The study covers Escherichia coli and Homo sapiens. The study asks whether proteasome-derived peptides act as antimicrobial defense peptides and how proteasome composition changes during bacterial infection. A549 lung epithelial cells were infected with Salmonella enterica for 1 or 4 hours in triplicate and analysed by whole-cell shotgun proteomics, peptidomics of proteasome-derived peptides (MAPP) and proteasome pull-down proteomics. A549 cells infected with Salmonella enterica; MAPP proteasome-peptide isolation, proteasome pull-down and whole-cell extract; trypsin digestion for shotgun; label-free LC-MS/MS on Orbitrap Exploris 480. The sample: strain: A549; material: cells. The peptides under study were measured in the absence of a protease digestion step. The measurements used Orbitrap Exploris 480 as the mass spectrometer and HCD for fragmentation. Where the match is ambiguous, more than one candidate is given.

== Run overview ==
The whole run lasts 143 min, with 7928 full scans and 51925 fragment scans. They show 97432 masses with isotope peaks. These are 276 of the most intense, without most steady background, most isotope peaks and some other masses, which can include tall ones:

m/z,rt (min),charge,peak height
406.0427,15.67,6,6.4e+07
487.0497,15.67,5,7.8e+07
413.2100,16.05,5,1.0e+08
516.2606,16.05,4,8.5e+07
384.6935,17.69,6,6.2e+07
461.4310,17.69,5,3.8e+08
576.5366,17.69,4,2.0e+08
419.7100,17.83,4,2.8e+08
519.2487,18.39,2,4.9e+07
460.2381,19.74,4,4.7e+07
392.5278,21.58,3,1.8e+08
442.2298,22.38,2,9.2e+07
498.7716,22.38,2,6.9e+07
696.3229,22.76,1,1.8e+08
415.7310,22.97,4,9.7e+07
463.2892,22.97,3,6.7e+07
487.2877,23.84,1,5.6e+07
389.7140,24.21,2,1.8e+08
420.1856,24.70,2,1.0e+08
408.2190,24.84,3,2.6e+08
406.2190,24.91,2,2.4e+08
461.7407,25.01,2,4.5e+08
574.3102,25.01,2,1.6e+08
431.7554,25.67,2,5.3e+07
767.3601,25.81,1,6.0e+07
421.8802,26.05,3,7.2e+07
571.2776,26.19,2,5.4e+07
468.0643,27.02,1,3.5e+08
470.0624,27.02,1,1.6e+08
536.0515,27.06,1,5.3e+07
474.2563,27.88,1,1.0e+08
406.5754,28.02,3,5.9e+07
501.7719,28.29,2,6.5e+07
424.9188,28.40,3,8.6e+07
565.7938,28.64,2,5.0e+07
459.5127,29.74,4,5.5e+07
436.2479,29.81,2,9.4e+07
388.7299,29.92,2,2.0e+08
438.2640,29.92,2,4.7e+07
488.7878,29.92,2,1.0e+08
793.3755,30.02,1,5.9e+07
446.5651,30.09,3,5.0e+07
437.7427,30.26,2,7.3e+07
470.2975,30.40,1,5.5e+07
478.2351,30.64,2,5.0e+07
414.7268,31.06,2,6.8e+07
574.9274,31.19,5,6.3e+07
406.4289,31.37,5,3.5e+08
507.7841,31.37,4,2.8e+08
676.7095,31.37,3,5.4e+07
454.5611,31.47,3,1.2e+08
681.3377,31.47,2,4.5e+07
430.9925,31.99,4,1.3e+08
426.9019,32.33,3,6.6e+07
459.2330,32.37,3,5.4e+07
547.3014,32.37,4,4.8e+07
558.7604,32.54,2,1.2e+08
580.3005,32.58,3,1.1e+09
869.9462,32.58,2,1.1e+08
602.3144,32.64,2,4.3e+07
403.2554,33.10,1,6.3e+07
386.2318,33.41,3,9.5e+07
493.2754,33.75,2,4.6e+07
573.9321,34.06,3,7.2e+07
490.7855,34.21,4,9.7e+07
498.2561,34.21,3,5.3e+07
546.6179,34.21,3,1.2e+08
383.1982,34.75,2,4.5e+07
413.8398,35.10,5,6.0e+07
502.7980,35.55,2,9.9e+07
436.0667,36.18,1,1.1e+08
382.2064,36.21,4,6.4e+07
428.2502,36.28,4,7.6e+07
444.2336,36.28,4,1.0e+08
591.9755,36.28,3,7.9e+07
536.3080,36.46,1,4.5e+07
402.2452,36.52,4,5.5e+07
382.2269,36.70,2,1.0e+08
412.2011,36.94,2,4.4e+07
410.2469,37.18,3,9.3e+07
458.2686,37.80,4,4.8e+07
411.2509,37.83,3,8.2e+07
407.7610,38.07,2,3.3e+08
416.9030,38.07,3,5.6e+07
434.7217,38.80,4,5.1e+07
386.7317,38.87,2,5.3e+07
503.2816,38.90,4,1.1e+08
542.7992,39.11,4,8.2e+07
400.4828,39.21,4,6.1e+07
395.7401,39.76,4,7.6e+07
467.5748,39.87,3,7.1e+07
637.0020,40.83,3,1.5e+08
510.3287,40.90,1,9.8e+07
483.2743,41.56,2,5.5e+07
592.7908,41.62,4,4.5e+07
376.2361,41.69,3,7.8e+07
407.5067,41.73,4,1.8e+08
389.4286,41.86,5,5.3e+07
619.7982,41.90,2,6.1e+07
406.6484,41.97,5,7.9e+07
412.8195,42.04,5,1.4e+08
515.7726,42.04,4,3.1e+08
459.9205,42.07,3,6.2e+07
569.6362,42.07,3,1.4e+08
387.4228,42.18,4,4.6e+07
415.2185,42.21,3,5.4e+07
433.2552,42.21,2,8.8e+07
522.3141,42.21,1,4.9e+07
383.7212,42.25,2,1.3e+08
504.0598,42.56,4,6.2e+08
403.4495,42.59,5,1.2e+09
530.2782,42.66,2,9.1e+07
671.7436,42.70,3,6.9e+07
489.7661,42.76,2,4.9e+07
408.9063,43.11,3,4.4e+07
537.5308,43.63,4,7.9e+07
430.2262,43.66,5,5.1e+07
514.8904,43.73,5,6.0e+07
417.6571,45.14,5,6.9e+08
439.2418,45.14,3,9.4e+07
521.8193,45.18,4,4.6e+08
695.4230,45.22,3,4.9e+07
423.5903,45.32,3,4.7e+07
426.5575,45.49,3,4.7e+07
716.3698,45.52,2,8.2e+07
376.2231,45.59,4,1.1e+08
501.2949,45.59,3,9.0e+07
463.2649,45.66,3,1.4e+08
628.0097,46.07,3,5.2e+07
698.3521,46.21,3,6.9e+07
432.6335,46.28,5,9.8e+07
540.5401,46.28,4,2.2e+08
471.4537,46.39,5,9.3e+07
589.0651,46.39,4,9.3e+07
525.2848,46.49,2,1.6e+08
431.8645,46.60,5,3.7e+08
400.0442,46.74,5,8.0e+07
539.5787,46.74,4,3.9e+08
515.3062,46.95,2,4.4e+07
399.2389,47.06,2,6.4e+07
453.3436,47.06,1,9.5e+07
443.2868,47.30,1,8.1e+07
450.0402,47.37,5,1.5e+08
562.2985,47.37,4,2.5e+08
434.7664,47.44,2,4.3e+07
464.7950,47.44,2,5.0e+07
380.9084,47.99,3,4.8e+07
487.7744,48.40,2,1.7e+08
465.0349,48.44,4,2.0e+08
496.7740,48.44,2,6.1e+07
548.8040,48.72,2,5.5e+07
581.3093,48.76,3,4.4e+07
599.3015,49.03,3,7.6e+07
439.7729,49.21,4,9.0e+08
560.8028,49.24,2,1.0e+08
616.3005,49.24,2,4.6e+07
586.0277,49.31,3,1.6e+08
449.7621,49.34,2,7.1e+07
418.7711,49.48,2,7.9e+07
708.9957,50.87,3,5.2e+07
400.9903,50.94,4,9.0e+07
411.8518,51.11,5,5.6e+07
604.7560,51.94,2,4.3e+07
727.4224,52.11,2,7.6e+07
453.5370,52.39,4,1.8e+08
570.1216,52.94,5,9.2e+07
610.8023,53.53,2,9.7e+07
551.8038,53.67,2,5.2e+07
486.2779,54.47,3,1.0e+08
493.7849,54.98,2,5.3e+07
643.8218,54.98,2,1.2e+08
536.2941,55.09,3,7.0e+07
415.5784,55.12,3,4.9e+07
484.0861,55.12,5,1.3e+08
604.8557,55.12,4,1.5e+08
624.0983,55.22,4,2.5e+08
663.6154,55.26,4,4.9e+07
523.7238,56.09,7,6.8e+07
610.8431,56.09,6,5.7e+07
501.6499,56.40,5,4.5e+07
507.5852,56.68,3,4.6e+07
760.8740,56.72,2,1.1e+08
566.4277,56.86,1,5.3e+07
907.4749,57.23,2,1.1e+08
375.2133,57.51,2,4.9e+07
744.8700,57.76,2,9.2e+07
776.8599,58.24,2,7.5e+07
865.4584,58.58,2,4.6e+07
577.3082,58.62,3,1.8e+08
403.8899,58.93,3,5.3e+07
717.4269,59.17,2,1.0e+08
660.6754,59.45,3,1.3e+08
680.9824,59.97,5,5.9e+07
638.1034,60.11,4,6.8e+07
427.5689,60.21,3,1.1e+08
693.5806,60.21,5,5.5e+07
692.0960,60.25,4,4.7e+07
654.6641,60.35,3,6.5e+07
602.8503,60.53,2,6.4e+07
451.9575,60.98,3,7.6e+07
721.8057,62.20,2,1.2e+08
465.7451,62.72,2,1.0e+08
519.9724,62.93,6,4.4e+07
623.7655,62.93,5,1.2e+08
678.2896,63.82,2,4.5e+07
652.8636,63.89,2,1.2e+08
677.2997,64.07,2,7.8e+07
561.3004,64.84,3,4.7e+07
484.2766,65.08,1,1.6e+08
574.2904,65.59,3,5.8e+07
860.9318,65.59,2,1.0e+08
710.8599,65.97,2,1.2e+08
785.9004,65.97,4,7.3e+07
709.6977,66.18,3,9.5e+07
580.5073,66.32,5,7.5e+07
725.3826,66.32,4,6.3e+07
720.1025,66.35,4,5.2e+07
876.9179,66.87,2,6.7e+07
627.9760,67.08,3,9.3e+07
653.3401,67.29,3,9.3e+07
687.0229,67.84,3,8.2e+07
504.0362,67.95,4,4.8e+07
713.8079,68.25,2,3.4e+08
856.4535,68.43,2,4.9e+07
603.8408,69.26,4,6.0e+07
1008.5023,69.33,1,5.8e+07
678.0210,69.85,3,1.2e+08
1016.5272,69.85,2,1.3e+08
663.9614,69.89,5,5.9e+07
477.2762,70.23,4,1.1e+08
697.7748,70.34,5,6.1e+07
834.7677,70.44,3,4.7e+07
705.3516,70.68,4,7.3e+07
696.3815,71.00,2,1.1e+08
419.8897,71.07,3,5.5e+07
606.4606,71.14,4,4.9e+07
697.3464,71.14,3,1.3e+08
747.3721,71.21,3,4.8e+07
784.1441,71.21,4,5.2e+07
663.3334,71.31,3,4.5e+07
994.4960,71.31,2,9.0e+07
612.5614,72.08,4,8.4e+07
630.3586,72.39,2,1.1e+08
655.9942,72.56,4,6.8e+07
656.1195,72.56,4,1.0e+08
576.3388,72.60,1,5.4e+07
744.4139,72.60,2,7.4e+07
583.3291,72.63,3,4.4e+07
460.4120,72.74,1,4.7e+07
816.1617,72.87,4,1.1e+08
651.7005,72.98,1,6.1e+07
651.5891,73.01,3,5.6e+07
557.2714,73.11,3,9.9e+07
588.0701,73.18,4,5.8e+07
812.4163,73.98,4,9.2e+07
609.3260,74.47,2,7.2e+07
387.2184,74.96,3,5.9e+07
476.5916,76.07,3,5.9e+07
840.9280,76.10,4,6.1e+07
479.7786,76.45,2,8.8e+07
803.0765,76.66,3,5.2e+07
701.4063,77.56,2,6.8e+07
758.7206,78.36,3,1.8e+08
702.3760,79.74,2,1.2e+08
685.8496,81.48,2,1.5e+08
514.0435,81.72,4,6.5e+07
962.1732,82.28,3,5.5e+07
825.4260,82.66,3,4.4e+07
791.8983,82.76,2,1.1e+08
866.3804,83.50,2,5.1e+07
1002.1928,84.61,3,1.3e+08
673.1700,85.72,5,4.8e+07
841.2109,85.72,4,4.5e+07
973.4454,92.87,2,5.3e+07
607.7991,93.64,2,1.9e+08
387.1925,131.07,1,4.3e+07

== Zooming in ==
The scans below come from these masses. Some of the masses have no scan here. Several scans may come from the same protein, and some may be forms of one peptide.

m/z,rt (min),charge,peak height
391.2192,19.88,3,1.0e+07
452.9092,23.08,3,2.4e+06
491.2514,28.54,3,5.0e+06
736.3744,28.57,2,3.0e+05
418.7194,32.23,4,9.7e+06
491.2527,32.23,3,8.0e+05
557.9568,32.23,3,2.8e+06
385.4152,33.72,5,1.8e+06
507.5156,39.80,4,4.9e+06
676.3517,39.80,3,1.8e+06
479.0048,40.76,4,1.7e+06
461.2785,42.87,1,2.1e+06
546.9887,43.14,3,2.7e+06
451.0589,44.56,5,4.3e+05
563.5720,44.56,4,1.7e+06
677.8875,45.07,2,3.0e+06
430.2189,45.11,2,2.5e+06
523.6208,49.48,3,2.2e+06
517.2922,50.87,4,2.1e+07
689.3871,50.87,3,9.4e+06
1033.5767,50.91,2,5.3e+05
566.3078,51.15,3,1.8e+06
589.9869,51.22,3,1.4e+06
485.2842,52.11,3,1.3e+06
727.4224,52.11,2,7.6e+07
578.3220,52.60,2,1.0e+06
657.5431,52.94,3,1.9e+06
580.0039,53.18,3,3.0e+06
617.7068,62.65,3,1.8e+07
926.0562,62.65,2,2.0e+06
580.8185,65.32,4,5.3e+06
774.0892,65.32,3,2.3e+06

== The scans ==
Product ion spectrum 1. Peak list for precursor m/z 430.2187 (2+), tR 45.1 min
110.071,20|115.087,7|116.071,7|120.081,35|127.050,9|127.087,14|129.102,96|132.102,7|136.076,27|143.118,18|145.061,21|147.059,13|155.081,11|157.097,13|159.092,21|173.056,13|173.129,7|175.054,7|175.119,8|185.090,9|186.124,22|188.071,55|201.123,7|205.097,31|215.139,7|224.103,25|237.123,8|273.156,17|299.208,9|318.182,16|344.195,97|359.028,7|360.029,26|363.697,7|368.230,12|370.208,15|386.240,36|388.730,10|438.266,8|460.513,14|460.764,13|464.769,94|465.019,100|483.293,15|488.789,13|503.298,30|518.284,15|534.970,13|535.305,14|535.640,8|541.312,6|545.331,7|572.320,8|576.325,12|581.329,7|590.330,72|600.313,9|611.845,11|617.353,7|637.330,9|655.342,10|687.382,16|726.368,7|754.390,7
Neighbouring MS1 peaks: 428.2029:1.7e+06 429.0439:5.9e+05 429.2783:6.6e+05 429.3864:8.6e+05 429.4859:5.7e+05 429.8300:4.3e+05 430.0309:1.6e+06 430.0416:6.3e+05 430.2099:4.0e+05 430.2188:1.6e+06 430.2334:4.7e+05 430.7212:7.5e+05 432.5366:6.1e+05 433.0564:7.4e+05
Interpreted peaks: y1 +W (205.097), y2 +L (318.182), y4 +GK (503.298), y5 +S (590.330), y6 +P (687.382), y6²⁺ (344.195), b2 +DG (173.056), b7 (655.342), y5-H2O (572.320), y7-H2O²⁺ (363.697), b7-H2O (637.330), a2 (145.061), int SGK (273.156), int GKL (299.208), int PSGK (370.208), int SGKL (386.240), int PSGKL (483.293), immonium W (159.092)
First choice: DGPSGKLW
Certainty: high, 99%
Other candidates: -

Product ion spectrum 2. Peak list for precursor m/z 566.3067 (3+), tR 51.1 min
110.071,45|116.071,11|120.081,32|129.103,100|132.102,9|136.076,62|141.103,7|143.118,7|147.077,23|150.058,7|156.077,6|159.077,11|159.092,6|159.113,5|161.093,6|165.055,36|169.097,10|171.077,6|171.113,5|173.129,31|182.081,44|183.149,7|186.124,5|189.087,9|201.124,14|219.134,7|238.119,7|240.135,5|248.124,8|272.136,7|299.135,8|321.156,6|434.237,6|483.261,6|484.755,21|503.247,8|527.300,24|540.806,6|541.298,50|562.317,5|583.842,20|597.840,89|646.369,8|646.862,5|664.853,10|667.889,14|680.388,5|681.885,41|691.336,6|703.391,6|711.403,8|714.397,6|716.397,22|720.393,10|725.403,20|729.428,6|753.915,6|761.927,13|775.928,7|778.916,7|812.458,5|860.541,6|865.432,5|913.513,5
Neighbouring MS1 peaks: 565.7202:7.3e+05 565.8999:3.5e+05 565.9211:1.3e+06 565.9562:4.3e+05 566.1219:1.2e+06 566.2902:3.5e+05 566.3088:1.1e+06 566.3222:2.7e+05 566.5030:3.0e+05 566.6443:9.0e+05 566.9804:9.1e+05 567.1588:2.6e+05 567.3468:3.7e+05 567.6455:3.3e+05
Interpreted peaks: y2 +GA (147.077), y3 +T (248.124), y6 +PAS (503.247), b2 +RD (272.136), b9²⁺ (484.755), b10²⁺ +I (541.298), b11²⁺ +I (597.840), b12²⁺ +P (646.369), b13²⁺ +A (681.885), b14²⁺ +S (725.403), b15²⁺ +T (775.928), y8-H2O (711.403), b3-H2O²⁺ (156.077), b14-H2O²⁺ (716.397)
First choice: RDGRGALQNIIPASTGA
Certainty: high, 99%
Other candidates: -

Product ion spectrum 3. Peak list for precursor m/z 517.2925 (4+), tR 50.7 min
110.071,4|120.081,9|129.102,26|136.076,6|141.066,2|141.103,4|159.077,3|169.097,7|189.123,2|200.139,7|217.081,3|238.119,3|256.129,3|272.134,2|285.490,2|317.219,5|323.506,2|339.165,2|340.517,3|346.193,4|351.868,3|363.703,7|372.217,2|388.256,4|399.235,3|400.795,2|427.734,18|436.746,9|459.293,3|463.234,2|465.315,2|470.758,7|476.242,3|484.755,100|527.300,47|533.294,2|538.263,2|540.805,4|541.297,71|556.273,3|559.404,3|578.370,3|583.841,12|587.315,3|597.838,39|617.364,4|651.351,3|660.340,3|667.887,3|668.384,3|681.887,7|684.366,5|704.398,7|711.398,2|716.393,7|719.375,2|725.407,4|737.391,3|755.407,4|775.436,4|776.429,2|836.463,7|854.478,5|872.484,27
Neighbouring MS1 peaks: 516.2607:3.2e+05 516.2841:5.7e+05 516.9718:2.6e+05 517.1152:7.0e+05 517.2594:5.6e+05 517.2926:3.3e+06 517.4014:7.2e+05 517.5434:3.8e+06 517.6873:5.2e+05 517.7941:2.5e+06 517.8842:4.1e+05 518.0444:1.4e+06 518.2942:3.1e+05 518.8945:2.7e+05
Against scan 2, the neutral mass is about 369.24 Da heavier. Shared peaks include that scan's b2, b9²⁺, b10²⁺, b11²⁺, b13²⁺ and b14²⁺. Moved by the same mass: that scan's y3 to 617.364 (y7 here), y6 to 872.484 (y10 here).
Interpreted peaks: y2 +AV (189.123), y3 +K (317.219), y4 +A (388.256), y5 +A (459.293), y7 +TG (617.364), y8 +S (704.398), y9 +A (775.436), y10 +P (872.484), y10²⁺ (436.746), b2 +RD (272.134), b7²⁺ (363.703), b8²⁺ +Q (427.734), b8³⁺ (285.490), b9²⁺ +N (484.755), b9³⁺ (323.506), b10²⁺ +I (541.297), b11²⁺ +I (597.838), b13²⁺ +PA (681.887), b14²⁺ +S (725.407), y10-H2O (854.478), b9-NH3²⁺ (476.242), b14-H2O²⁺ (716.393), int AS-H2O (141.066), int PA-CO (141.103), int AS (159.077), int PA (169.097), int AK (200.139), int PAS-H2O (238.119), int PAS (256.129)
First choice: RDGRGALQNIIPASTGAAKAV
Certainty: high, 99%
Other candidates: -

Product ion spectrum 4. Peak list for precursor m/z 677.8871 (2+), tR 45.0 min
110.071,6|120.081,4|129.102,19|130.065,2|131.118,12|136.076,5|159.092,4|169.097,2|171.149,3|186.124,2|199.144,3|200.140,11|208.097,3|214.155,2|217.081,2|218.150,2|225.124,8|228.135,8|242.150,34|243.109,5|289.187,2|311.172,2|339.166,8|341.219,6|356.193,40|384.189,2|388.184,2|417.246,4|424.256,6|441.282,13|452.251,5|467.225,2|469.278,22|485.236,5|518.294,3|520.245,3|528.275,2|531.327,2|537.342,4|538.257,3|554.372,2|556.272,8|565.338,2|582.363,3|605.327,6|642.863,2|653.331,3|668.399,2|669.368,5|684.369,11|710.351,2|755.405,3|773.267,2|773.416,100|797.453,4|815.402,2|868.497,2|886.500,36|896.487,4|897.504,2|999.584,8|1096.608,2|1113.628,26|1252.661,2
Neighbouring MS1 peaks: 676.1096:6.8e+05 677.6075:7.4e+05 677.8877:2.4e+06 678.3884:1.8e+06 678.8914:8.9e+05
Interpreted peaks: y2 +KA (218.150), y3 +A (289.187), y5 +GA (417.246), y6 +T (518.294), y7 +S (605.327), y9 +PA (773.416), y10 +I (886.500), y11 +I (999.584), y12 +N (1113.628), b2 +LQ (242.150), b3 +N (356.193), b4 +I (469.278), b5 +I (582.363), y2-H2O (200.140), y9-H2O (755.405), y10-H2O (868.497), y12-NH3 (1096.608), b2-NH3 (225.124), b3-NH3 (339.166), b4-NH3 (452.251), b5-NH3 (565.338), a2 (214.155), a4 (441.282), int PA (169.097), int NI (228.135), int QN (243.109), int NII (341.219), int PASTGA (485.236)
First choice: LQNIIPASTGAAKA
Certainty: high, 99%
Other candidates: -

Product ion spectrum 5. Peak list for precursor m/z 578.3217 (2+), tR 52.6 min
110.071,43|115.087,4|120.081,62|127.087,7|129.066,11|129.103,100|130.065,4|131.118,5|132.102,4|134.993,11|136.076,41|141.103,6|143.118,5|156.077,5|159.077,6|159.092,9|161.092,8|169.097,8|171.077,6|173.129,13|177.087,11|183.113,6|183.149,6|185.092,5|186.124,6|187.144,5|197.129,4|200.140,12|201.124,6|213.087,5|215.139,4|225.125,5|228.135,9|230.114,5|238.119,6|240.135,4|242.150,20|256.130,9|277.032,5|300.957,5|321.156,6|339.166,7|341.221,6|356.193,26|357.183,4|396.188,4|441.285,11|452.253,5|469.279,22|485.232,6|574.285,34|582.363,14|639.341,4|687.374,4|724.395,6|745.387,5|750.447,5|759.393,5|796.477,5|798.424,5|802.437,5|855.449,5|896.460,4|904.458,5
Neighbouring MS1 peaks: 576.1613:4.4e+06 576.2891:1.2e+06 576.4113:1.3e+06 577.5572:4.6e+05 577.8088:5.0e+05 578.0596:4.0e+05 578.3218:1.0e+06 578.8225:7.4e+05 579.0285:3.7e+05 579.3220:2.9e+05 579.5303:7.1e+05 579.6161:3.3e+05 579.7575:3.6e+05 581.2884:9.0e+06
Relative to scan 4, this peptide measures about 199.13 Da lighter. Shared peaks include scan 4's b2, b3, b4 and b5. Shifted by that mass: that scan's y9 to 574.285 (y7 here), y10 to 687.374 (y8 here).
Interpreted peaks: y2 +AA (161.092), y7 (574.285), y8 +I (687.374), b2 +LQ (242.150), b3 +N (356.193), b4 +I (469.279), b5 +I (582.363), b7 +PA (750.447), b2-NH3 (225.125), b3-NH3 (339.166), b4-NH3 (452.253), a4 (441.285), int TGA (230.114), int PAS-H2O (238.119), int PAS (256.130), int NII (341.221)
First choice: LQNIIPASTGAA
Certainty: high, 99%
Other candidates: -

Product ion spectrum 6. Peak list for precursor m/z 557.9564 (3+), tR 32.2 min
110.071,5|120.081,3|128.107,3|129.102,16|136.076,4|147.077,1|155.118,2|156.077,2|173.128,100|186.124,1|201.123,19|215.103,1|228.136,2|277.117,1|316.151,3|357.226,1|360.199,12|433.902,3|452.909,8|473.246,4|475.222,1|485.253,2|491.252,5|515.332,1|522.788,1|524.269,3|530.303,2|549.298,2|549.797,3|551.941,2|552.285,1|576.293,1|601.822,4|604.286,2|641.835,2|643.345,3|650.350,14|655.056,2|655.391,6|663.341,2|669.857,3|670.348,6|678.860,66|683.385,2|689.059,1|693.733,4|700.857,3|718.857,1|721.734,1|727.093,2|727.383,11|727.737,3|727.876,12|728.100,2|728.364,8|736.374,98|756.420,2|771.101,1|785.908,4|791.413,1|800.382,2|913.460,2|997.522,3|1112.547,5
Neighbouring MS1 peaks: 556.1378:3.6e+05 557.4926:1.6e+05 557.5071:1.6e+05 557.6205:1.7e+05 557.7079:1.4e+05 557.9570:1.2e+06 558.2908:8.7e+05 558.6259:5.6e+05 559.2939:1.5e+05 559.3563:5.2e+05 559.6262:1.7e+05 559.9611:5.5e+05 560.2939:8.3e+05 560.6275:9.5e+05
Interpreted peaks: y2 +GA (147.077), y4 +GR (360.199), y5 +D (475.222), y11²⁺ (601.822), y12²⁺ +P (650.350), y13²⁺ +G (678.860), y13³⁺ (452.909), y14²⁺ +D (736.374), y14³⁺ (491.252), y15²⁺ +V (785.908), b2 +TV (201.123), b3 +D (316.151), y7-NH3 (800.382), y8-NH3 (913.460), y10-H2O²⁺ (549.298), y10-NH3²⁺ (549.797), y12-NH3²⁺ (641.835), y13-H2O²⁺ (669.857), y13-NH3²⁺ (670.348), a2 (173.128), parent-NH3³⁺ (552.285), int GK (186.124), int VD (215.103)
First choice: TVDGPSGKLWRDGRGA
Certainty: high, 99%
Other candidates: -

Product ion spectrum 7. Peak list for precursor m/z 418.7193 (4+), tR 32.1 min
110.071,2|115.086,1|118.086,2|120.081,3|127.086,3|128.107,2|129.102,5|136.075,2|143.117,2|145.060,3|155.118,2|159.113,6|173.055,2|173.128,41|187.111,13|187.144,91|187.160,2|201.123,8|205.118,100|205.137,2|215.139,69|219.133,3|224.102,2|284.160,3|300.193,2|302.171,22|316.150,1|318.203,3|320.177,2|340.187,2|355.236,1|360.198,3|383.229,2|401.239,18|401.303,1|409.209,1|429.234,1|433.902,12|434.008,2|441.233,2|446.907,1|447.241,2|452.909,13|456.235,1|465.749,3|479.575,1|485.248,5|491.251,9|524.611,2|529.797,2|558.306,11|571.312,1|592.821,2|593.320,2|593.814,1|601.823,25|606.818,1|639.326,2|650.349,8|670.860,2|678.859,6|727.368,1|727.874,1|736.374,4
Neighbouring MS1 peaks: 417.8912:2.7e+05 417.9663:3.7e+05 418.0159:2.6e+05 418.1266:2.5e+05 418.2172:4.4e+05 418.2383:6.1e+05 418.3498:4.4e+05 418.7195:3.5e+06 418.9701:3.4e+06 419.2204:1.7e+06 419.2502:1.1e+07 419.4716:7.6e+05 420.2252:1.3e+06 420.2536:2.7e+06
The same neutral mass as scan 6, at another charge and at about the same time. The peaks in common include that scan's b3, y4, y11²⁺, y12²⁺, y13²⁺, y13³⁺, y14²⁺ and y14³⁺.
Interpreted peaks: y4 (360.198), y7²⁺ +WRD (409.209), y8²⁺ +L (465.749), y9²⁺ +K (529.797), y10²⁺ +G (558.306), y11²⁺ +S (601.823), y12²⁺ +P (650.349), y12³⁺ (433.902), y13²⁺ +G (678.859), y13³⁺ (452.909), y14²⁺ +D (736.374), y14³⁺ (491.251), b2 +TV (201.123), b3 +D (316.150), y11-H2O²⁺ (592.821), y14-H2O²⁺ (727.368), a2 (173.128), y11-H2O²⁺ 13C (593.320), y14-H2O²⁺ 13C (727.874)
First choice: TVDGPSGKLWRDGRGA
Certainty: high, 99%
Other candidates: -

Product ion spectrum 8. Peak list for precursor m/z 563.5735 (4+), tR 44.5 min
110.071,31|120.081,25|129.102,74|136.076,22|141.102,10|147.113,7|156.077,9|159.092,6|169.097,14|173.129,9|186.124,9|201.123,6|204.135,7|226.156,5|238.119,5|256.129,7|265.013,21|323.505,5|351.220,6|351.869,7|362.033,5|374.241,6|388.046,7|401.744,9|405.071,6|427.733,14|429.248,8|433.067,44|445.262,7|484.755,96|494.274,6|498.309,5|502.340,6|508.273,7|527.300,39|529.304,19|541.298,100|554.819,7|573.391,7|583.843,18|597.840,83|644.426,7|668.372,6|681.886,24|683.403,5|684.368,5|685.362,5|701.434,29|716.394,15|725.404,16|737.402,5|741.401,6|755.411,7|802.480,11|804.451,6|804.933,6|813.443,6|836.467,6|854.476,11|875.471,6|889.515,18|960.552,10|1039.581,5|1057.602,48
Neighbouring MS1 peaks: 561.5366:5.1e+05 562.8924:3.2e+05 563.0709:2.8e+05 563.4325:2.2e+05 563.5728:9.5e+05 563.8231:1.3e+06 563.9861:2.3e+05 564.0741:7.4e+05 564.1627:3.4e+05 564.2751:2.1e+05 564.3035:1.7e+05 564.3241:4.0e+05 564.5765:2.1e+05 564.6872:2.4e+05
Against scan 3, this peptide measures about 185.12 Da heavier. Recurring here: scan 3's b8²⁺, b9²⁺, b9³⁺, b10²⁺, b11²⁺, b13²⁺ and b14²⁺. Moved by the same mass: that scan's y2 to 374.241 (y4 here), y3 to 502.340 (y5 here), y7 to 802.480 (y9 here), y8 to 889.515 (y10 here), y9 to 960.552 (y11 here).
Interpreted peaks: y1 +K (147.113), y2 +G (204.135), y4 +AV (374.241), y5 +K (502.340), y8 +GAA (701.434), y8²⁺ (351.220), y9 +T (802.480), y9²⁺ (401.744), y10 +S (889.515), y10²⁺ (445.262), y11 +A (960.552), y12 +P (1057.602), y12²⁺ (529.304), b8²⁺ (427.733), b9²⁺ +N (484.755), b9³⁺ (323.505), b10²⁺ +I (541.298), b11²⁺ +I (597.840), b13²⁺ +PA (681.886), b14²⁺ +S (725.404), b18²⁺ (875.471), y1-H2O (129.102), y2-H2O (186.124), b3-H2O²⁺ (156.077), b14-H2O²⁺ (716.394), int PA-CO (141.102), int PA (169.097), int PAS-H2O (238.119), int PAS (256.129)
First choice: RDGRGALQNIIPASTGAAKAVGK
Certainty: high, 99%
Other candidates: -

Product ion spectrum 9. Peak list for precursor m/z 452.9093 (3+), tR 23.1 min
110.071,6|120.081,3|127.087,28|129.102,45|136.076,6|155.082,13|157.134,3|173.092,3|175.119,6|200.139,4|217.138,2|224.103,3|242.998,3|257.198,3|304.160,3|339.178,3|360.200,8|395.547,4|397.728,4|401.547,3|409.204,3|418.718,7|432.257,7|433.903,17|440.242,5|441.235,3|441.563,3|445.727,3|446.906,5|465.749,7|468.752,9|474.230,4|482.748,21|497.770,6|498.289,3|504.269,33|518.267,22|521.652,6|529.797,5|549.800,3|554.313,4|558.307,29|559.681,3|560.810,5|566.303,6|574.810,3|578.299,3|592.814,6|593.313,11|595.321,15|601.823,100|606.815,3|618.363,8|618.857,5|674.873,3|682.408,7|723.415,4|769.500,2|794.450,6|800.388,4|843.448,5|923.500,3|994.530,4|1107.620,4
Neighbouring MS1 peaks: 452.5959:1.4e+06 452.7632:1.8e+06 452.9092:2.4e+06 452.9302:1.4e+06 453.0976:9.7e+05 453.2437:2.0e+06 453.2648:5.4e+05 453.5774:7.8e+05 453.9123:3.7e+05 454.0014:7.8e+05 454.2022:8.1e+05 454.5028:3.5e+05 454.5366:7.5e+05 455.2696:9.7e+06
Against scan 7, this peptide measures about 315.14 Da lighter. The peaks in common include that scan's y4, y7²⁺, y8²⁺, y9²⁺, y10²⁺, y11²⁺ and y12³⁺.
Interpreted peaks: y4 (360.200), y7²⁺ +WRD (409.204), y8²⁺ +L (465.749), y9²⁺ +K (529.797), y10²⁺ +G (558.307), y11²⁺ +S (601.823), y12³⁺ +P (433.903), b2 +GP (155.082), y7-NH3 (800.388), y10-NH3²⁺ (549.800), y11-H2O²⁺ (592.814), y11-NH3²⁺ (593.313), b3-H2O (224.103), a2 (127.087), parent-H2O³⁺ (446.906)
First choice: GPSGKLWRDGRGA
Certainty: high, 99%
Other candidates: -

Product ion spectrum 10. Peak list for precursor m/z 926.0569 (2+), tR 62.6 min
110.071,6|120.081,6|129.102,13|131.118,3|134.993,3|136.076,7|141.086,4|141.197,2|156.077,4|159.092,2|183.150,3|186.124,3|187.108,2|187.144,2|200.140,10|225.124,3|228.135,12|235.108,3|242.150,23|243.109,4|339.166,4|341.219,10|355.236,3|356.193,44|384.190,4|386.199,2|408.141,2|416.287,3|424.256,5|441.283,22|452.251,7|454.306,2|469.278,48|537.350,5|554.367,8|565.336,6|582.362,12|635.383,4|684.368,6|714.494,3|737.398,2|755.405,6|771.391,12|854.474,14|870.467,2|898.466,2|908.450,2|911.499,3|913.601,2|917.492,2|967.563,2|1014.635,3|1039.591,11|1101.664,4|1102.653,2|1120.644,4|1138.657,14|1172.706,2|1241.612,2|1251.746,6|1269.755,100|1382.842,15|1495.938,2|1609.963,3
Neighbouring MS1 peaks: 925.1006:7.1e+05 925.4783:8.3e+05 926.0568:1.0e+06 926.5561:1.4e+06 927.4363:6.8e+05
Relative to scan 4, this peptide measures about 496.34 Da heavier. Shared peaks include that scan's b2, b3, b4 and b5. Moved by the same mass: that scan's y2 to 714.494 (y7 here), y6 to 1014.635 (y11 here), y7 to 1101.664 (y12 here), y9 to 1269.755 (y14 here), y10 to 1382.842 (y15 here).
Interpreted peaks: y4 (416.287), y7 +KAV (714.494), y11 (1014.635), y12 +S (1101.664), y13 +A (1172.706), y14 +P (1269.755), y14²⁺ (635.383), y15 +I (1382.842), y16 +I (1495.938), y17 +N (1609.963), b2 +LQ (242.150), b3 +N (356.193), b4 +I (469.278), b5 +I (582.362), y14-H2O (1251.746), b2-NH3 (225.124), b3-NH3 (339.166), b4-NH3 (452.251), b5-NH3 (565.336), a4 (441.283), a5 (554.367), int GK (186.124), int AK (200.140), int NI (228.135), int QN (243.109), int NII (341.219)
First choice: LQNIIPASTGAAKAVGKVI
Certainty: high, 99%
Other candidates: -

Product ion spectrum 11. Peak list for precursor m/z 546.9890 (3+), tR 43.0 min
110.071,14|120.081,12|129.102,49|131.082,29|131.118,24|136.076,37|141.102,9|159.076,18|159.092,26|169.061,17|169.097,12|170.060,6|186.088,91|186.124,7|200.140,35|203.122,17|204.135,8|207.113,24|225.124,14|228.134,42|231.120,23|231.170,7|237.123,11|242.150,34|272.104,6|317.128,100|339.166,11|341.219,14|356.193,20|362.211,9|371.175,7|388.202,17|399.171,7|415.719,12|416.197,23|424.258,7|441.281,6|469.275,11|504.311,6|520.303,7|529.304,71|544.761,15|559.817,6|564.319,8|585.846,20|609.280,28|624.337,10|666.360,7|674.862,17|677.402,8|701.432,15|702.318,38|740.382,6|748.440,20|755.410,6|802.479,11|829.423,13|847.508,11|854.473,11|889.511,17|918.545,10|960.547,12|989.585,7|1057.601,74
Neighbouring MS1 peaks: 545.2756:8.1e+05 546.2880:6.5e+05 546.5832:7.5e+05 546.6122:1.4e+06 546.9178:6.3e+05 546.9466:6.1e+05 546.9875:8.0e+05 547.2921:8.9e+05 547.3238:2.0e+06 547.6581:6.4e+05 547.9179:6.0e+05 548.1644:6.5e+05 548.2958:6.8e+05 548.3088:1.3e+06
Compared with scan 10, the neutral mass is about 212.15 Da lighter. Shared peaks include that scan's b2, b3 and b4. Shifted by that mass: scan 10's y4 to 204.135 (y2 here), y11 to 802.479 (y9 here), y12 to 889.511 (y10 here), y13 to 960.547 (y11 here), y14 to 1057.601 (y12 here).
Interpreted peaks: y2 +GK (204.135), y8 (701.432), y9 +T (802.479), y10 +S (889.511), y11 +A (960.547), y12 +P (1057.601), y12²⁺ (529.304), y13²⁺ +I (585.846), b2 +LQ (242.150), b3 +N (356.193), b4 +I (469.275), y1-H2O (129.102), y2-H2O (186.124), y12-H2O²⁺ (520.303), b2-NH3 (225.124), b3-NH3 (339.166), a4 (441.281), int AVG (228.134), int NII (341.219)
First choice: LQNIIPASTGAAKAVGK
Certainty: high, 99%
Other candidates: -

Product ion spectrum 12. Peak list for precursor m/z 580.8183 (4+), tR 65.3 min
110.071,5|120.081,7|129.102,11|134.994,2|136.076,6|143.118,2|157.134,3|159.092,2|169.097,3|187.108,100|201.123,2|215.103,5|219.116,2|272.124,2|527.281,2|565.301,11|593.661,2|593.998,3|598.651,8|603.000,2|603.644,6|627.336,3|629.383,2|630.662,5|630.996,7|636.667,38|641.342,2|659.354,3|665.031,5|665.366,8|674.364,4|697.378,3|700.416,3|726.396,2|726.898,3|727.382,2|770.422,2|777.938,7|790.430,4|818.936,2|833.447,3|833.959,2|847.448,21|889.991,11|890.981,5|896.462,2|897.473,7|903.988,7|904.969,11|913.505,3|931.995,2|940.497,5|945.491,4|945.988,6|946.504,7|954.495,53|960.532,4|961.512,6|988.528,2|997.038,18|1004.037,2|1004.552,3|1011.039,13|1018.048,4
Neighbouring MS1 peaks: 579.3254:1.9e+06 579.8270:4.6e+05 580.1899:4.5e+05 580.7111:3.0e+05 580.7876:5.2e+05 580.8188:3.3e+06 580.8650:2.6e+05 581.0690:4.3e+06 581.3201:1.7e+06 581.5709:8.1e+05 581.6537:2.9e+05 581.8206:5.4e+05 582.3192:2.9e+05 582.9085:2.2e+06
Interpreted peaks: y2 +PA (187.108), b2 +VD (215.103), b3 +G (272.124), b9 (940.497), b16²⁺ (833.447), b17²⁺ +Q (897.473), b17³⁺ (598.651), b18²⁺ +N (954.495), b18³⁺ (636.667), b19²⁺ +I (1011.039), b19³⁺ (674.364), y2-H2O (169.097), b18-H2O²⁺ (945.491), b18-NH3²⁺ (945.988), immonium W (159.092)
First choice: VDGPSGKLWRDGRGALQNIIPA
Certainty: fairly high, 90%
Other candidates: -

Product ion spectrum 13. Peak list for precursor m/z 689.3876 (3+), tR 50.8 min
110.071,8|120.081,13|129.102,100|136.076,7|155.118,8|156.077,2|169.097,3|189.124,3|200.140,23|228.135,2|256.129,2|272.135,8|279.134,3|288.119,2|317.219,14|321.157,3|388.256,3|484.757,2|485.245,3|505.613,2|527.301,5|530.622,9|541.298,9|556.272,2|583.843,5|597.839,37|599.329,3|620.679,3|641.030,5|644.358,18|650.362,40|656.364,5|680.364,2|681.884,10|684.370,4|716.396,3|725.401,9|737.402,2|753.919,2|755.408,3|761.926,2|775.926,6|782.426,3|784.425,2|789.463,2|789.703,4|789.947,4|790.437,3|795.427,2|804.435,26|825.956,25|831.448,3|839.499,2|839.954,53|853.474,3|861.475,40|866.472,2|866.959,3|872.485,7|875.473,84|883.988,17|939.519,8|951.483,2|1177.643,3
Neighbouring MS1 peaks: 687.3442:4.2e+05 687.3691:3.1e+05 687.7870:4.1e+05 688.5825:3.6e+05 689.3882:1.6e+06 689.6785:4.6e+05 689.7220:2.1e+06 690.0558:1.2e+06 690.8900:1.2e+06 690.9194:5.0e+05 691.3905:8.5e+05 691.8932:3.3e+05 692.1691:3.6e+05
Same neutral mass as scan 3, in a different charge state and at about the same time. Recurring here: that scan's b10²⁺, b11²⁺, b13²⁺, b14²⁺, y2, y3, y4 and y10.
Interpreted peaks: y2 +AV (189.124), y3 +K (317.219), y4 +A (388.256), y10 (872.485), b2 +RD (272.135), b9²⁺ (484.757), b10²⁺ +I (541.298), b11²⁺ +I (597.839), b13²⁺ +PA (681.884), b14²⁺ +S (725.401), b15²⁺ +T (775.926), b16²⁺ +G (804.435), b17²⁺ +A (839.954), b18²⁺ +A (875.473), b19²⁺ +K (939.519), b3-H2O²⁺ (156.077), b9-NH3 (951.483), b11-NH3 (1177.643), b14-H2O²⁺ (716.396), b16-H2O²⁺ (795.427), b17-NH3²⁺ (831.448), b18-H2O²⁺ (866.472), b18-NH3²⁺ (866.959), int PA (169.097), int AK (200.140), int NI (228.135), int PAS (256.129)
First choice: RDGRGALQNIIPASTGAAKAV
Certainty: high, 99%
Other candidates: -

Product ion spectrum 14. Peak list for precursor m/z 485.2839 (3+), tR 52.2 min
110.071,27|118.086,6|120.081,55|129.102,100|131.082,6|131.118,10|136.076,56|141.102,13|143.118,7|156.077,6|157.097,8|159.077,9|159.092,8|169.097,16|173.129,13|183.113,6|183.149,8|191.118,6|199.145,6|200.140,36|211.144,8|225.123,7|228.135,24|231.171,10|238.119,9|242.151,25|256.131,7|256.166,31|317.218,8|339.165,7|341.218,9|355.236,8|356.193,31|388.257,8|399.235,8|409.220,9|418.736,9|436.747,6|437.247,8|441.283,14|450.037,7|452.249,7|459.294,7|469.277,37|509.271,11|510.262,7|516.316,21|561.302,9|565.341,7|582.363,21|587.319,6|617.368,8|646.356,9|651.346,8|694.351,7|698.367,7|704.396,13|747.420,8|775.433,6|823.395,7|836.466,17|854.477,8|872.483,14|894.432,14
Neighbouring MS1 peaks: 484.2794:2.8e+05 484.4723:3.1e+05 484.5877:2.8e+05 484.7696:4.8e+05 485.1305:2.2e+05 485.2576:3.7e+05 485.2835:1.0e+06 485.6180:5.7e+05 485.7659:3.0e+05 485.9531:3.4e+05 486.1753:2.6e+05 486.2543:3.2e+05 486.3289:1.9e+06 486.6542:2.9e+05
Relative to scan 4, the neutral mass is about 99.07 Da heavier. The peaks in common include scan 4's b2, b3, b4 and b5. Shifted by that mass: scan 4's y2 to 317.218 (y3 here), y3 to 388.257 (y4 here), y5 to 516.316 (y6 here), y6 to 617.368 (y7 here), y7 to 704.396 (y8 here).
Interpreted peaks: y1 +V (118.086), y3 +KA (317.218), y4 +A (388.257), y5 +A (459.294), y6 +G (516.316), y7 +T (617.368), y8 +S (704.396), y9 +A (775.433), y10 +P (872.483), y10²⁺ (436.747), b2 +LQ (242.151), b3 +N (356.193), b4 +I (469.277), b5 +I (582.363), y10-H2O (854.477), b2-NH3 (225.123), b3-NH3 (339.165), b4-NH3 (452.249), b5-NH3 (565.341), a4 (441.283), int PAS-H2O (238.119), int PAS (256.131), int NII (341.218)
First choice: LQNIIPASTGAAKAV
Certainty: high, 99%
Other candidates: -

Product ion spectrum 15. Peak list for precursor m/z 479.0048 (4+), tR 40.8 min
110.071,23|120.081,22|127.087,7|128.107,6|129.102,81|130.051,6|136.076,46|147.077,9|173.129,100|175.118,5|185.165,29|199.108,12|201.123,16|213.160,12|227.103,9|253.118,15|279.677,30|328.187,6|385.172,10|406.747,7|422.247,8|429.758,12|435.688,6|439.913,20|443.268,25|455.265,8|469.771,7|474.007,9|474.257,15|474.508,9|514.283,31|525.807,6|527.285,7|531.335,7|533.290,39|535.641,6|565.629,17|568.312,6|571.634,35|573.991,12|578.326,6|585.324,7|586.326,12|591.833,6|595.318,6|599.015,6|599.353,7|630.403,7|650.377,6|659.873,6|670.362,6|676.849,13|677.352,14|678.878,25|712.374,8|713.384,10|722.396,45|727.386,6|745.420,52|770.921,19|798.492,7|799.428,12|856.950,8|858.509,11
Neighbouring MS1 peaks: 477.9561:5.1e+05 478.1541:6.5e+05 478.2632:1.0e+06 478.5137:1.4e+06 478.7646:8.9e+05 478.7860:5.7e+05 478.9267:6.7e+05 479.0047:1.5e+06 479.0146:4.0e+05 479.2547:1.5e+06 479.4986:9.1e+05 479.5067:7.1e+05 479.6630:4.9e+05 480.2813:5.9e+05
Against scan 7, this peptide measures about 241.14 Da heavier. Shared peaks include that scan's b2. Shifted by that mass, divided by the ion's charge: that scan's y8²⁺ to 586.326 (y10²⁺ here), y9²⁺ to 650.377 (y11²⁺ here), y10²⁺ to 678.878 (y12²⁺ here), y11²⁺ to 722.396 (y13²⁺ here), y12²⁺ to 770.921 (y14²⁺ here).
Interpreted peaks: y1 +Q (147.077), y10²⁺ (586.326), y11²⁺ +K (650.377), y12²⁺ +G (678.878), y13²⁺ +S (722.396), y14²⁺ +P (770.921), y14³⁺ (514.283), y15²⁺ +G (799.428), y15³⁺ (533.290), y16²⁺ +D (856.950), y16³⁺ (571.634), b2 +TV (201.123), y1-NH3 (130.051), y12-NH3²⁺ (670.362), y13-H2O²⁺ (713.384), a2 (173.129), parent-H2O⁴⁺ (474.508)
First choice: TVDGPSGKLWRDGRGALQ
Certainty: fairly high, 90%
Other candidates: -

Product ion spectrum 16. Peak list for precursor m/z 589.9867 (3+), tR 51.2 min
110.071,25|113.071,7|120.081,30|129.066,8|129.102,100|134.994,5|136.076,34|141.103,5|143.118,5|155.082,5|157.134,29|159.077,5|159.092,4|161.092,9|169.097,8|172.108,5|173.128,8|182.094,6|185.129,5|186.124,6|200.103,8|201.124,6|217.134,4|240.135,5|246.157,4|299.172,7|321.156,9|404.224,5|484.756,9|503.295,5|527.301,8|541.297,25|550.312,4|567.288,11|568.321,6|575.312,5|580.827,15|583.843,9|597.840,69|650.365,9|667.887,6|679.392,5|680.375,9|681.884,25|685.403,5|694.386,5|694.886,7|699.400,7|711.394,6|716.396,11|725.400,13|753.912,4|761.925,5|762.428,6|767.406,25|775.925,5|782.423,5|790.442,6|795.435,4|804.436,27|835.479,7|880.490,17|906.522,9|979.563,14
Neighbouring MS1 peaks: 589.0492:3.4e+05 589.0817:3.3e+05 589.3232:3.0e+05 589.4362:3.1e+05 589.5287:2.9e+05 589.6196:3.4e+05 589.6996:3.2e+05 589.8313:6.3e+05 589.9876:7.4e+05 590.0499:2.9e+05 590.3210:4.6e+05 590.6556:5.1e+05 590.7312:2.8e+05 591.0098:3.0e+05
Compared with scan 2, this peptide measures about 71.04 Da heavier. Recurring here: scan 2's b9²⁺, b10²⁺, b11²⁺, b13²⁺, b14²⁺ and b15²⁺.
Interpreted peaks: y2 +AA (161.092), b9²⁺ (484.756), b10²⁺ +I (541.297), b11²⁺ +I (597.840), b13²⁺ +PA (681.884), b14²⁺ +S (725.400), b15²⁺ +T (775.925), b16²⁺ +G (804.436), y15-H2O²⁺ (711.394), b14-H2O²⁺ (716.396), b15-NH3²⁺ (767.406), b16-H2O²⁺ (795.435)
First choice: RDGRGALQNIIPASTGAA
Certainty: fairly high, 90%
Other candidates: -
Probably co-isolated: QAVLSLYATGR [z=2] - b2 (200.103), b3 (299.172), y4 (404.224), y5 (567.288), y6 (680.375), y8 (880.490), y9 (979.563)

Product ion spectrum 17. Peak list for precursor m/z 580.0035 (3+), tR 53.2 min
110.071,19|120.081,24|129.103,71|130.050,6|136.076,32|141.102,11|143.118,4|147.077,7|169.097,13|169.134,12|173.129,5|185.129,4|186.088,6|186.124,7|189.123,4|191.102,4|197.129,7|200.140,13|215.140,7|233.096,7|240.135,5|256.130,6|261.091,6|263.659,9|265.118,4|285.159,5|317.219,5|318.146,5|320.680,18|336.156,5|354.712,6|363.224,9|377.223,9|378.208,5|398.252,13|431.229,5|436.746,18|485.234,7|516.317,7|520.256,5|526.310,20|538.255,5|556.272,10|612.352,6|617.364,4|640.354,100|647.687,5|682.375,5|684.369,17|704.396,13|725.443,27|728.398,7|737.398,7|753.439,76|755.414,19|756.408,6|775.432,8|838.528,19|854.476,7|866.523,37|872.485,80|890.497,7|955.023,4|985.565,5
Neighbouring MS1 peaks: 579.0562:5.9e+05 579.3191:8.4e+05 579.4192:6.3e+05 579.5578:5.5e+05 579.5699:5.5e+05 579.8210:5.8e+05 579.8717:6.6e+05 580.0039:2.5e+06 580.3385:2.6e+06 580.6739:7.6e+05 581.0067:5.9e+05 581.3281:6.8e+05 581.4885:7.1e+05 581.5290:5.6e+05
Against scan 14, the neutral mass is about 284.16 Da heavier. Shared peaks include that scan's y3, y6, y7, y8, y9, y10 and y10²⁺. Moved by the same mass: scan 14's b2 to 526.310 (b5 here), b3 to 640.354 (b6 here), b4 to 753.439 (b7 here), b5 to 866.523 (b8 here).
Interpreted peaks: y2 +AV (189.123), y3 +K (317.219), y6 +GAA (516.317), y7 +T (617.364), y8 +S (704.396), y9 +A (775.432), y10 +P (872.485), y10²⁺ (436.746), y11 +I (985.565), b4 (398.252), b5 +Q (526.310), b5²⁺ (263.659), b6 +N (640.354), b6²⁺ (320.680), b7 +I (753.439), b7²⁺ (377.223), b8 +I (866.523), y10-H2O (854.476), a7 (725.443), a8 (838.528), int PA-CO (141.102), int PA (169.097), int AL (185.129), int AK (200.140), int PAS (256.130), int PASTGA (485.234)
First choice: RGALQNIIPASTGAAKAV
Certainty: high, 99%
Other candidates: -

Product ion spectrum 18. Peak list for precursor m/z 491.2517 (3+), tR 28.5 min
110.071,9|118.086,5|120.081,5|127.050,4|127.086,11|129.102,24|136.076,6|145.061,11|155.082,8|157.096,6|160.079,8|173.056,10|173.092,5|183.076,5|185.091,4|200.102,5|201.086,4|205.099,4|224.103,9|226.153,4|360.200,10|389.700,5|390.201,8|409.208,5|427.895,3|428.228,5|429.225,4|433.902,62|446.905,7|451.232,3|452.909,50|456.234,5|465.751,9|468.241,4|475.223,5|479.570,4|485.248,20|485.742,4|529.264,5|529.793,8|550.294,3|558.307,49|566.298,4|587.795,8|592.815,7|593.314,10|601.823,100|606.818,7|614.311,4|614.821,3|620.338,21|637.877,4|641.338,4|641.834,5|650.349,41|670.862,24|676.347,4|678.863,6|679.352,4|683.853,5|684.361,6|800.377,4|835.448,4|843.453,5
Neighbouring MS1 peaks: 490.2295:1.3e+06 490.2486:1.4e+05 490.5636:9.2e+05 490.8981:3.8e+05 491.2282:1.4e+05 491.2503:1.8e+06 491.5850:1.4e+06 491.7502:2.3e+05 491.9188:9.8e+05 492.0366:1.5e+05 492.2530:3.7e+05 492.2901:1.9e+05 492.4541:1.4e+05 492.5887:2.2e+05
Compared with scan 9, the neutral mass is about 115.03 Da heavier. Shared peaks include scan 9's y4, y7²⁺, y8²⁺, y9²⁺, y10²⁺, y11²⁺ and y12³⁺.
Interpreted peaks: y4 (360.200), y5 +D (475.223), y7²⁺ +WR (409.208), y8²⁺ +L (465.751), y9²⁺ +K (529.793), y10²⁺ +G (558.307), y11²⁺ +S (601.823), y12²⁺ +P (650.349), y12³⁺ (433.902), y13²⁺ +G (678.863), y13³⁺ (452.909), b2 +DG (173.056), y6-NH3 (614.311), y7-NH3 (800.377), y11-H2O²⁺ (592.815), y11-NH3²⁺ (593.314), y12-H2O²⁺ (641.338), y12-NH3²⁺ (641.834), a2 (145.061), parent-H2O³⁺ (485.248), int GP-CO (127.086), int GP (155.082), int PS-CO (157.096), int PS (185.091)
First choice: DGPSGKLWRDGRGA
Certainty: high, 99%
Other candidates: -

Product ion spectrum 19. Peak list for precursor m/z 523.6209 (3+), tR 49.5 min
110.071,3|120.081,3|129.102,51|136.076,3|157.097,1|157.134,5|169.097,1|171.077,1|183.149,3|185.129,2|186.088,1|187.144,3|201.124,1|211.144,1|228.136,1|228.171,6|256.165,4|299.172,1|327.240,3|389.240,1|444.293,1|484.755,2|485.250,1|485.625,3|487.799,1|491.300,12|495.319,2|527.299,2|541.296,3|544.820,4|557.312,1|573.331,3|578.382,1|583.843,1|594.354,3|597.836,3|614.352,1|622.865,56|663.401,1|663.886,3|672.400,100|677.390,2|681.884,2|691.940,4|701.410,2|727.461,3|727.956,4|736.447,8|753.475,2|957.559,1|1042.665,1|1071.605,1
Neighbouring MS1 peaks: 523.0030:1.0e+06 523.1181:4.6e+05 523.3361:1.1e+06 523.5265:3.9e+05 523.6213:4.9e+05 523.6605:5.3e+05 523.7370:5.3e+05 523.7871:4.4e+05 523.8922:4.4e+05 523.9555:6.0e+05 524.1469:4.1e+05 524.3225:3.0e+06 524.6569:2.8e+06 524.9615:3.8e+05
Compared with scan 2, the neutral mass is about 128.06 Da lighter. The peaks in common include that scan's b9²⁺, b10²⁺, b11²⁺ and b13²⁺.
Interpreted peaks: b9²⁺ (484.755), b10²⁺ +I (541.296), b11²⁺ +I (597.836), b13²⁺ +PA (681.884)
First choice: RDGRGALQNIIPAST
Certainty: medium, 70%
Other candidates: something else - very low, 30%

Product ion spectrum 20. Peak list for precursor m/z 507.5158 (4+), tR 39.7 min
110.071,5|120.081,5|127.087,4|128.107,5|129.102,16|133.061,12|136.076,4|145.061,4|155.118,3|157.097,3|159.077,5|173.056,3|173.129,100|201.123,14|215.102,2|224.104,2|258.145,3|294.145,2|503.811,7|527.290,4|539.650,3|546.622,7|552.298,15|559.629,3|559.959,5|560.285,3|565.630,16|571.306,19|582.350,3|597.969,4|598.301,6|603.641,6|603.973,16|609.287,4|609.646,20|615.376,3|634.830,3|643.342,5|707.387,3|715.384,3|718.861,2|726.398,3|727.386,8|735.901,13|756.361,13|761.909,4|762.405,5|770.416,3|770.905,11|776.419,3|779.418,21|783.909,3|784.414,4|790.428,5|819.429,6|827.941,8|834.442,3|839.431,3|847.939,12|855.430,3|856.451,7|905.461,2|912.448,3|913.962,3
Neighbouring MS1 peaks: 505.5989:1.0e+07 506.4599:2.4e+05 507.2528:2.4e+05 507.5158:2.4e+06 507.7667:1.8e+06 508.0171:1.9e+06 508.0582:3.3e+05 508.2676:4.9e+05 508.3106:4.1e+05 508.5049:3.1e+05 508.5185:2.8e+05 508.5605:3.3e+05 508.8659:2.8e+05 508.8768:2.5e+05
Relative to scan 15, this peptide measures about 114.04 Da heavier. Shared peaks include that scan's b2. Shifted by that mass, divided by the ion's charge: scan 15's y10²⁺ to 643.342 (y11²⁺ here), y11²⁺ to 707.387 (y12²⁺ here), y12²⁺ to 735.901 (y13²⁺ here), y13²⁺ to 779.418 (y14²⁺ here), y14²⁺ to 827.941 (y15²⁺ here).
Interpreted peaks: y1 +N (133.061), y7 (715.384), y11²⁺ (643.342), y12²⁺ +K (707.387), y13²⁺ +G (735.901), y14²⁺ +S (779.418), y15²⁺ +P (827.941), y15³⁺ (552.298), y16²⁺ +G (856.451), y16³⁺ (571.306), y17²⁺ +D (913.962), y17³⁺ (609.646), b2 +TV (201.123), y11-NH3²⁺ (634.830), y13-NH3²⁺ (727.386), y14-H2O²⁺ (770.416), y14-NH3²⁺ (770.905), y15-NH3²⁺ (819.429), y16-NH3²⁺ (847.939), y17-NH3²⁺ (905.461), a2 (173.129), int SG (145.061), int DG (173.056), int VD (215.102)
First choice: TVDGPSGKLWRDGRGALQN
Certainty: high, 99%
Other candidates: -
Probably co-isolated: TGVFTTMEK [z=2] - b2 (159.077), b3 (258.145), y5 (609.287), y6 (756.361), y7 (855.430), y8 (912.448)

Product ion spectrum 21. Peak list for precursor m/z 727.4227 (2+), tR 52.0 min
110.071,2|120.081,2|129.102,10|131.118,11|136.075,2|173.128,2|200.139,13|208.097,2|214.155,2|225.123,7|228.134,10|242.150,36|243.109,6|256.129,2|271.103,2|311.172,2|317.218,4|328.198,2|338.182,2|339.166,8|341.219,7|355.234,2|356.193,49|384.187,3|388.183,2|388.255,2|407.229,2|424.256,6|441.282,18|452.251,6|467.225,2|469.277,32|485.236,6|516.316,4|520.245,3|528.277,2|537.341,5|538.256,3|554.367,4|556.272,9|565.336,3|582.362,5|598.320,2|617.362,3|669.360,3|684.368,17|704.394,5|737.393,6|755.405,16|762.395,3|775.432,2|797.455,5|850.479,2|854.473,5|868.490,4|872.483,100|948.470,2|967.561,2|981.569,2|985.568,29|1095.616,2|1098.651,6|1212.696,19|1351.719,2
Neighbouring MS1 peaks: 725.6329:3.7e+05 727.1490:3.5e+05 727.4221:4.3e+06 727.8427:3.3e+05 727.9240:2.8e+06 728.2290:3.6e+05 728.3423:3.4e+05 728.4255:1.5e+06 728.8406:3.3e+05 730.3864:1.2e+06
The same neutral mass as scan 14, at another charge and at about the same time. The peaks in common include that scan's b5, y3, y4, y6, y7, y8, y9 and y10.
Interpreted peaks: y3 +KAV (317.218), y4 +A (388.255), y6 +GA (516.316), y7 +T (617.362), y8 +S (704.394), y9 +A (775.432), y10 +P (872.483), y11 +I (985.568), y12 +I (1098.651), y13 +N (1212.696), b2 +LQ (242.150), b3 +N (356.193), b4 +I (469.277), b5 +I (582.362), y10-H2O (854.473), y11-H2O (967.561), b2-NH3 (225.123), b3-H2O (338.182), b3-NH3 (339.166), b4-NH3 (452.251), b5-NH3 (565.336), a2 (214.155), a3 (328.198), a4 (441.282), a5 (554.367), int AK (200.139), int NI (228.134), int QN (243.109), int PAS (256.129), int NII (341.219), int PASTGA (485.236)
First choice: LQNIIPASTGAAKAV
Certainty: high, 99%
Other candidates: -

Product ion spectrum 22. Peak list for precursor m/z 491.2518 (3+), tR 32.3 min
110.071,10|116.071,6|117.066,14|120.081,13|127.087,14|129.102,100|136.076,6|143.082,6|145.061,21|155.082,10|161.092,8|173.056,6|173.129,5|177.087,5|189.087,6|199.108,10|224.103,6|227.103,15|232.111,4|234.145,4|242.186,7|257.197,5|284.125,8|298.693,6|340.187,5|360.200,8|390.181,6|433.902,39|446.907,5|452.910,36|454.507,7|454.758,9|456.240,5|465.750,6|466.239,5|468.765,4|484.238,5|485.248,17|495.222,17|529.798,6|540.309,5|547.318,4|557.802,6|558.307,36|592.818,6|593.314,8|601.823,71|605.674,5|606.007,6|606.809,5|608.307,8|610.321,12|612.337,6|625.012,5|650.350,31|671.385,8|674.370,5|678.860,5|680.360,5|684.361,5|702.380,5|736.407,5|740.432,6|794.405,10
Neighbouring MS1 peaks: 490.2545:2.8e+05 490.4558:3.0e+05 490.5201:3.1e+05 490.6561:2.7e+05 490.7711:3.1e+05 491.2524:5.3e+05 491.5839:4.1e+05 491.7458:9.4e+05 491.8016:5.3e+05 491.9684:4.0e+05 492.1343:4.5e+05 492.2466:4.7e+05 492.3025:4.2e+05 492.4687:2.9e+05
Same precursor as scan 18, but 4 min later. Shared peaks include that scan's y8²⁺, y9²⁺, y10²⁺, y11²⁺, y12²⁺, y12³⁺, y13²⁺ and y13³⁺.
Interpreted peaks: y4 (360.200), y8²⁺ (465.750), y9²⁺ +K (529.798), y10²⁺ +G (558.307), y11²⁺ +S (601.823), y12²⁺ +P (650.350), y12³⁺ (433.902), y13²⁺ +G (678.860), y13³⁺ (452.910), b2 +DG (173.056), y11-H2O²⁺ (592.818), y11-NH3²⁺ (593.314), a2 (145.061), parent-H2O³⁺ (485.248)
First choice: DGPSGKLWRDGRGA
Certainty: high, 99%
Other candidates: -

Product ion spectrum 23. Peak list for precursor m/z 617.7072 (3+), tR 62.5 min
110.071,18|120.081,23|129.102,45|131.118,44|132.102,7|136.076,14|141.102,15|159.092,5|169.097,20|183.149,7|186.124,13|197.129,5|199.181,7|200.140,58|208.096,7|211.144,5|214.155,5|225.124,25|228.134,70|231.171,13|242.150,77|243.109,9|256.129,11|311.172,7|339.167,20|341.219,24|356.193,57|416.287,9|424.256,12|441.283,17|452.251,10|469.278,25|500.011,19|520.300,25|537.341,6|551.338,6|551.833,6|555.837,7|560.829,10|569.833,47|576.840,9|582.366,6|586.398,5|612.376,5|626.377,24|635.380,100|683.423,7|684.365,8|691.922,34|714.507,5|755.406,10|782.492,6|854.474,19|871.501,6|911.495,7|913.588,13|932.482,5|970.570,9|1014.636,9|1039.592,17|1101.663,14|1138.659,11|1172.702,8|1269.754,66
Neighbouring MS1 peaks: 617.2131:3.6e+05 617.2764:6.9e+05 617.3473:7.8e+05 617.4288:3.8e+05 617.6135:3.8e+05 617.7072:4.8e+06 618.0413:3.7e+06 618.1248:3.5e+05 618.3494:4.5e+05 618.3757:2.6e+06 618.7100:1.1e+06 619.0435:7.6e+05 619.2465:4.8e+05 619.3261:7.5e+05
The same neutral mass as scan 10, in a different charge state and at about the same time. The peaks in common include scan 10's b4, b5, y4, y11, y12, y13, y14 and y14²⁺.
Interpreted peaks: y1 +I (132.102), y2 +V (231.171), y4 +GK (416.287), y6 +AV (586.398), y10 (913.588), y11 +T (1014.636), y12 +S (1101.663), y12²⁺ (551.338), y13 +A (1172.702), y14 +P (1269.754), y14²⁺ (635.380), y15²⁺ +I (691.922), b2 +LQ (242.150), b3 +N (356.193), b4 +I (469.278), b5 +I (582.366), y14-H2O²⁺ (626.377), b2-NH3 (225.124), b3-NH3 (339.167), b4-NH3 (452.251), a2 (214.155), a4 (441.283), int PA-CO (141.102), int PA (169.097), int IP-CO (183.149), int GK (186.124), int AK (200.140), int IP (211.144), int NI (228.134), int QN (243.109), int PAS (256.129), int NII (341.219)
First choice: LQNIIPASTGAAKAVGKVI
Certainty: high, 99%
Other candidates: -

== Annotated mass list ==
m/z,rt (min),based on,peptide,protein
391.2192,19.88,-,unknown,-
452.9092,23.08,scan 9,GPSGKLWRDGRGA,GAPDH
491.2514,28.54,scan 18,DGPSGKLWRDGRGA,GAPDH
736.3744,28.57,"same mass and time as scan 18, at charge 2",DGPSGKLWRDGRGA,GAPDH
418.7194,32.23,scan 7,TVDGPSGKLWRDGRGA,GAPDH
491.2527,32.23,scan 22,DGPSGKLWRDGRGA,GAPDH
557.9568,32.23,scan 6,TVDGPSGKLWRDGRGA,GAPDH
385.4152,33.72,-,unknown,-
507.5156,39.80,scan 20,TVDGPSGKLWRDGRGALQN,GAPDH
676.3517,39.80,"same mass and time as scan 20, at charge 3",TVDGPSGKLWRDGRGALQN,GAPDH
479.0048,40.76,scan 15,TVDGPSGKLWRDGRGALQ,GAPDH
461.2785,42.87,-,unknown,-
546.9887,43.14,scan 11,LQNIIPASTGAAKAVGK,GAPDH
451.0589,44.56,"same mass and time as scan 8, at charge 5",RDGRGALQNIIPASTGAAKAVGK,GAPDH
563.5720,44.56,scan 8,RDGRGALQNIIPASTGAAKAVGK,GAPDH
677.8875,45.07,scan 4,LQNIIPASTGAAKA,GAPDH
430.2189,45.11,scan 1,DGPSGKLW,GAPDH
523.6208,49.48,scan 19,RDGRGALQNIIPAST (uncertain),"GAPDH, if the peptide is right"
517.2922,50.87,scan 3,RDGRGALQNIIPASTGAAKAV,GAPDH
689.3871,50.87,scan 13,RDGRGALQNIIPASTGAAKAV,GAPDH
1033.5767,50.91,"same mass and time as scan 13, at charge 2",RDGRGALQNIIPASTGAAKAV,GAPDH
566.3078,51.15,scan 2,RDGRGALQNIIPASTGA,GAPDH
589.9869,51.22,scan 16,RDGRGALQNIIPASTGAA,GAPDH
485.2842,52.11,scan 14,LQNIIPASTGAAKAV,GAPDH
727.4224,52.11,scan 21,LQNIIPASTGAAKAV,GAPDH
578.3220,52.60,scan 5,LQNIIPASTGAA,GAPDH
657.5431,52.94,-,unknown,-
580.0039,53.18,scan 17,RGALQNIIPASTGAAKAV,GAPDH
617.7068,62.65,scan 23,LQNIIPASTGAAKAVGKVI,GAPDH
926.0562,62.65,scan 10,LQNIIPASTGAAKAVGKVI,GAPDH
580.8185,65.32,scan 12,VDGPSGKLWRDGRGALQNIIPA,GAPDH
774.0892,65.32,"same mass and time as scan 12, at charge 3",VDGPSGKLWRDGRGALQNIIPA,GAPDH

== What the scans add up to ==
- Scans 1, 2, 3, 4, 5, 6, 7, 8, 9, 10, 11, 12, 13, 14, 15, 16, 17, 18, 20, 21, 22 and 23: 17 peptides of Glyceraldehyde-3-phosphate dehydrogenase (GAPDH, P04406). These scans cover residues 187-221 of its 335 residues. Scan 19 may belong here too.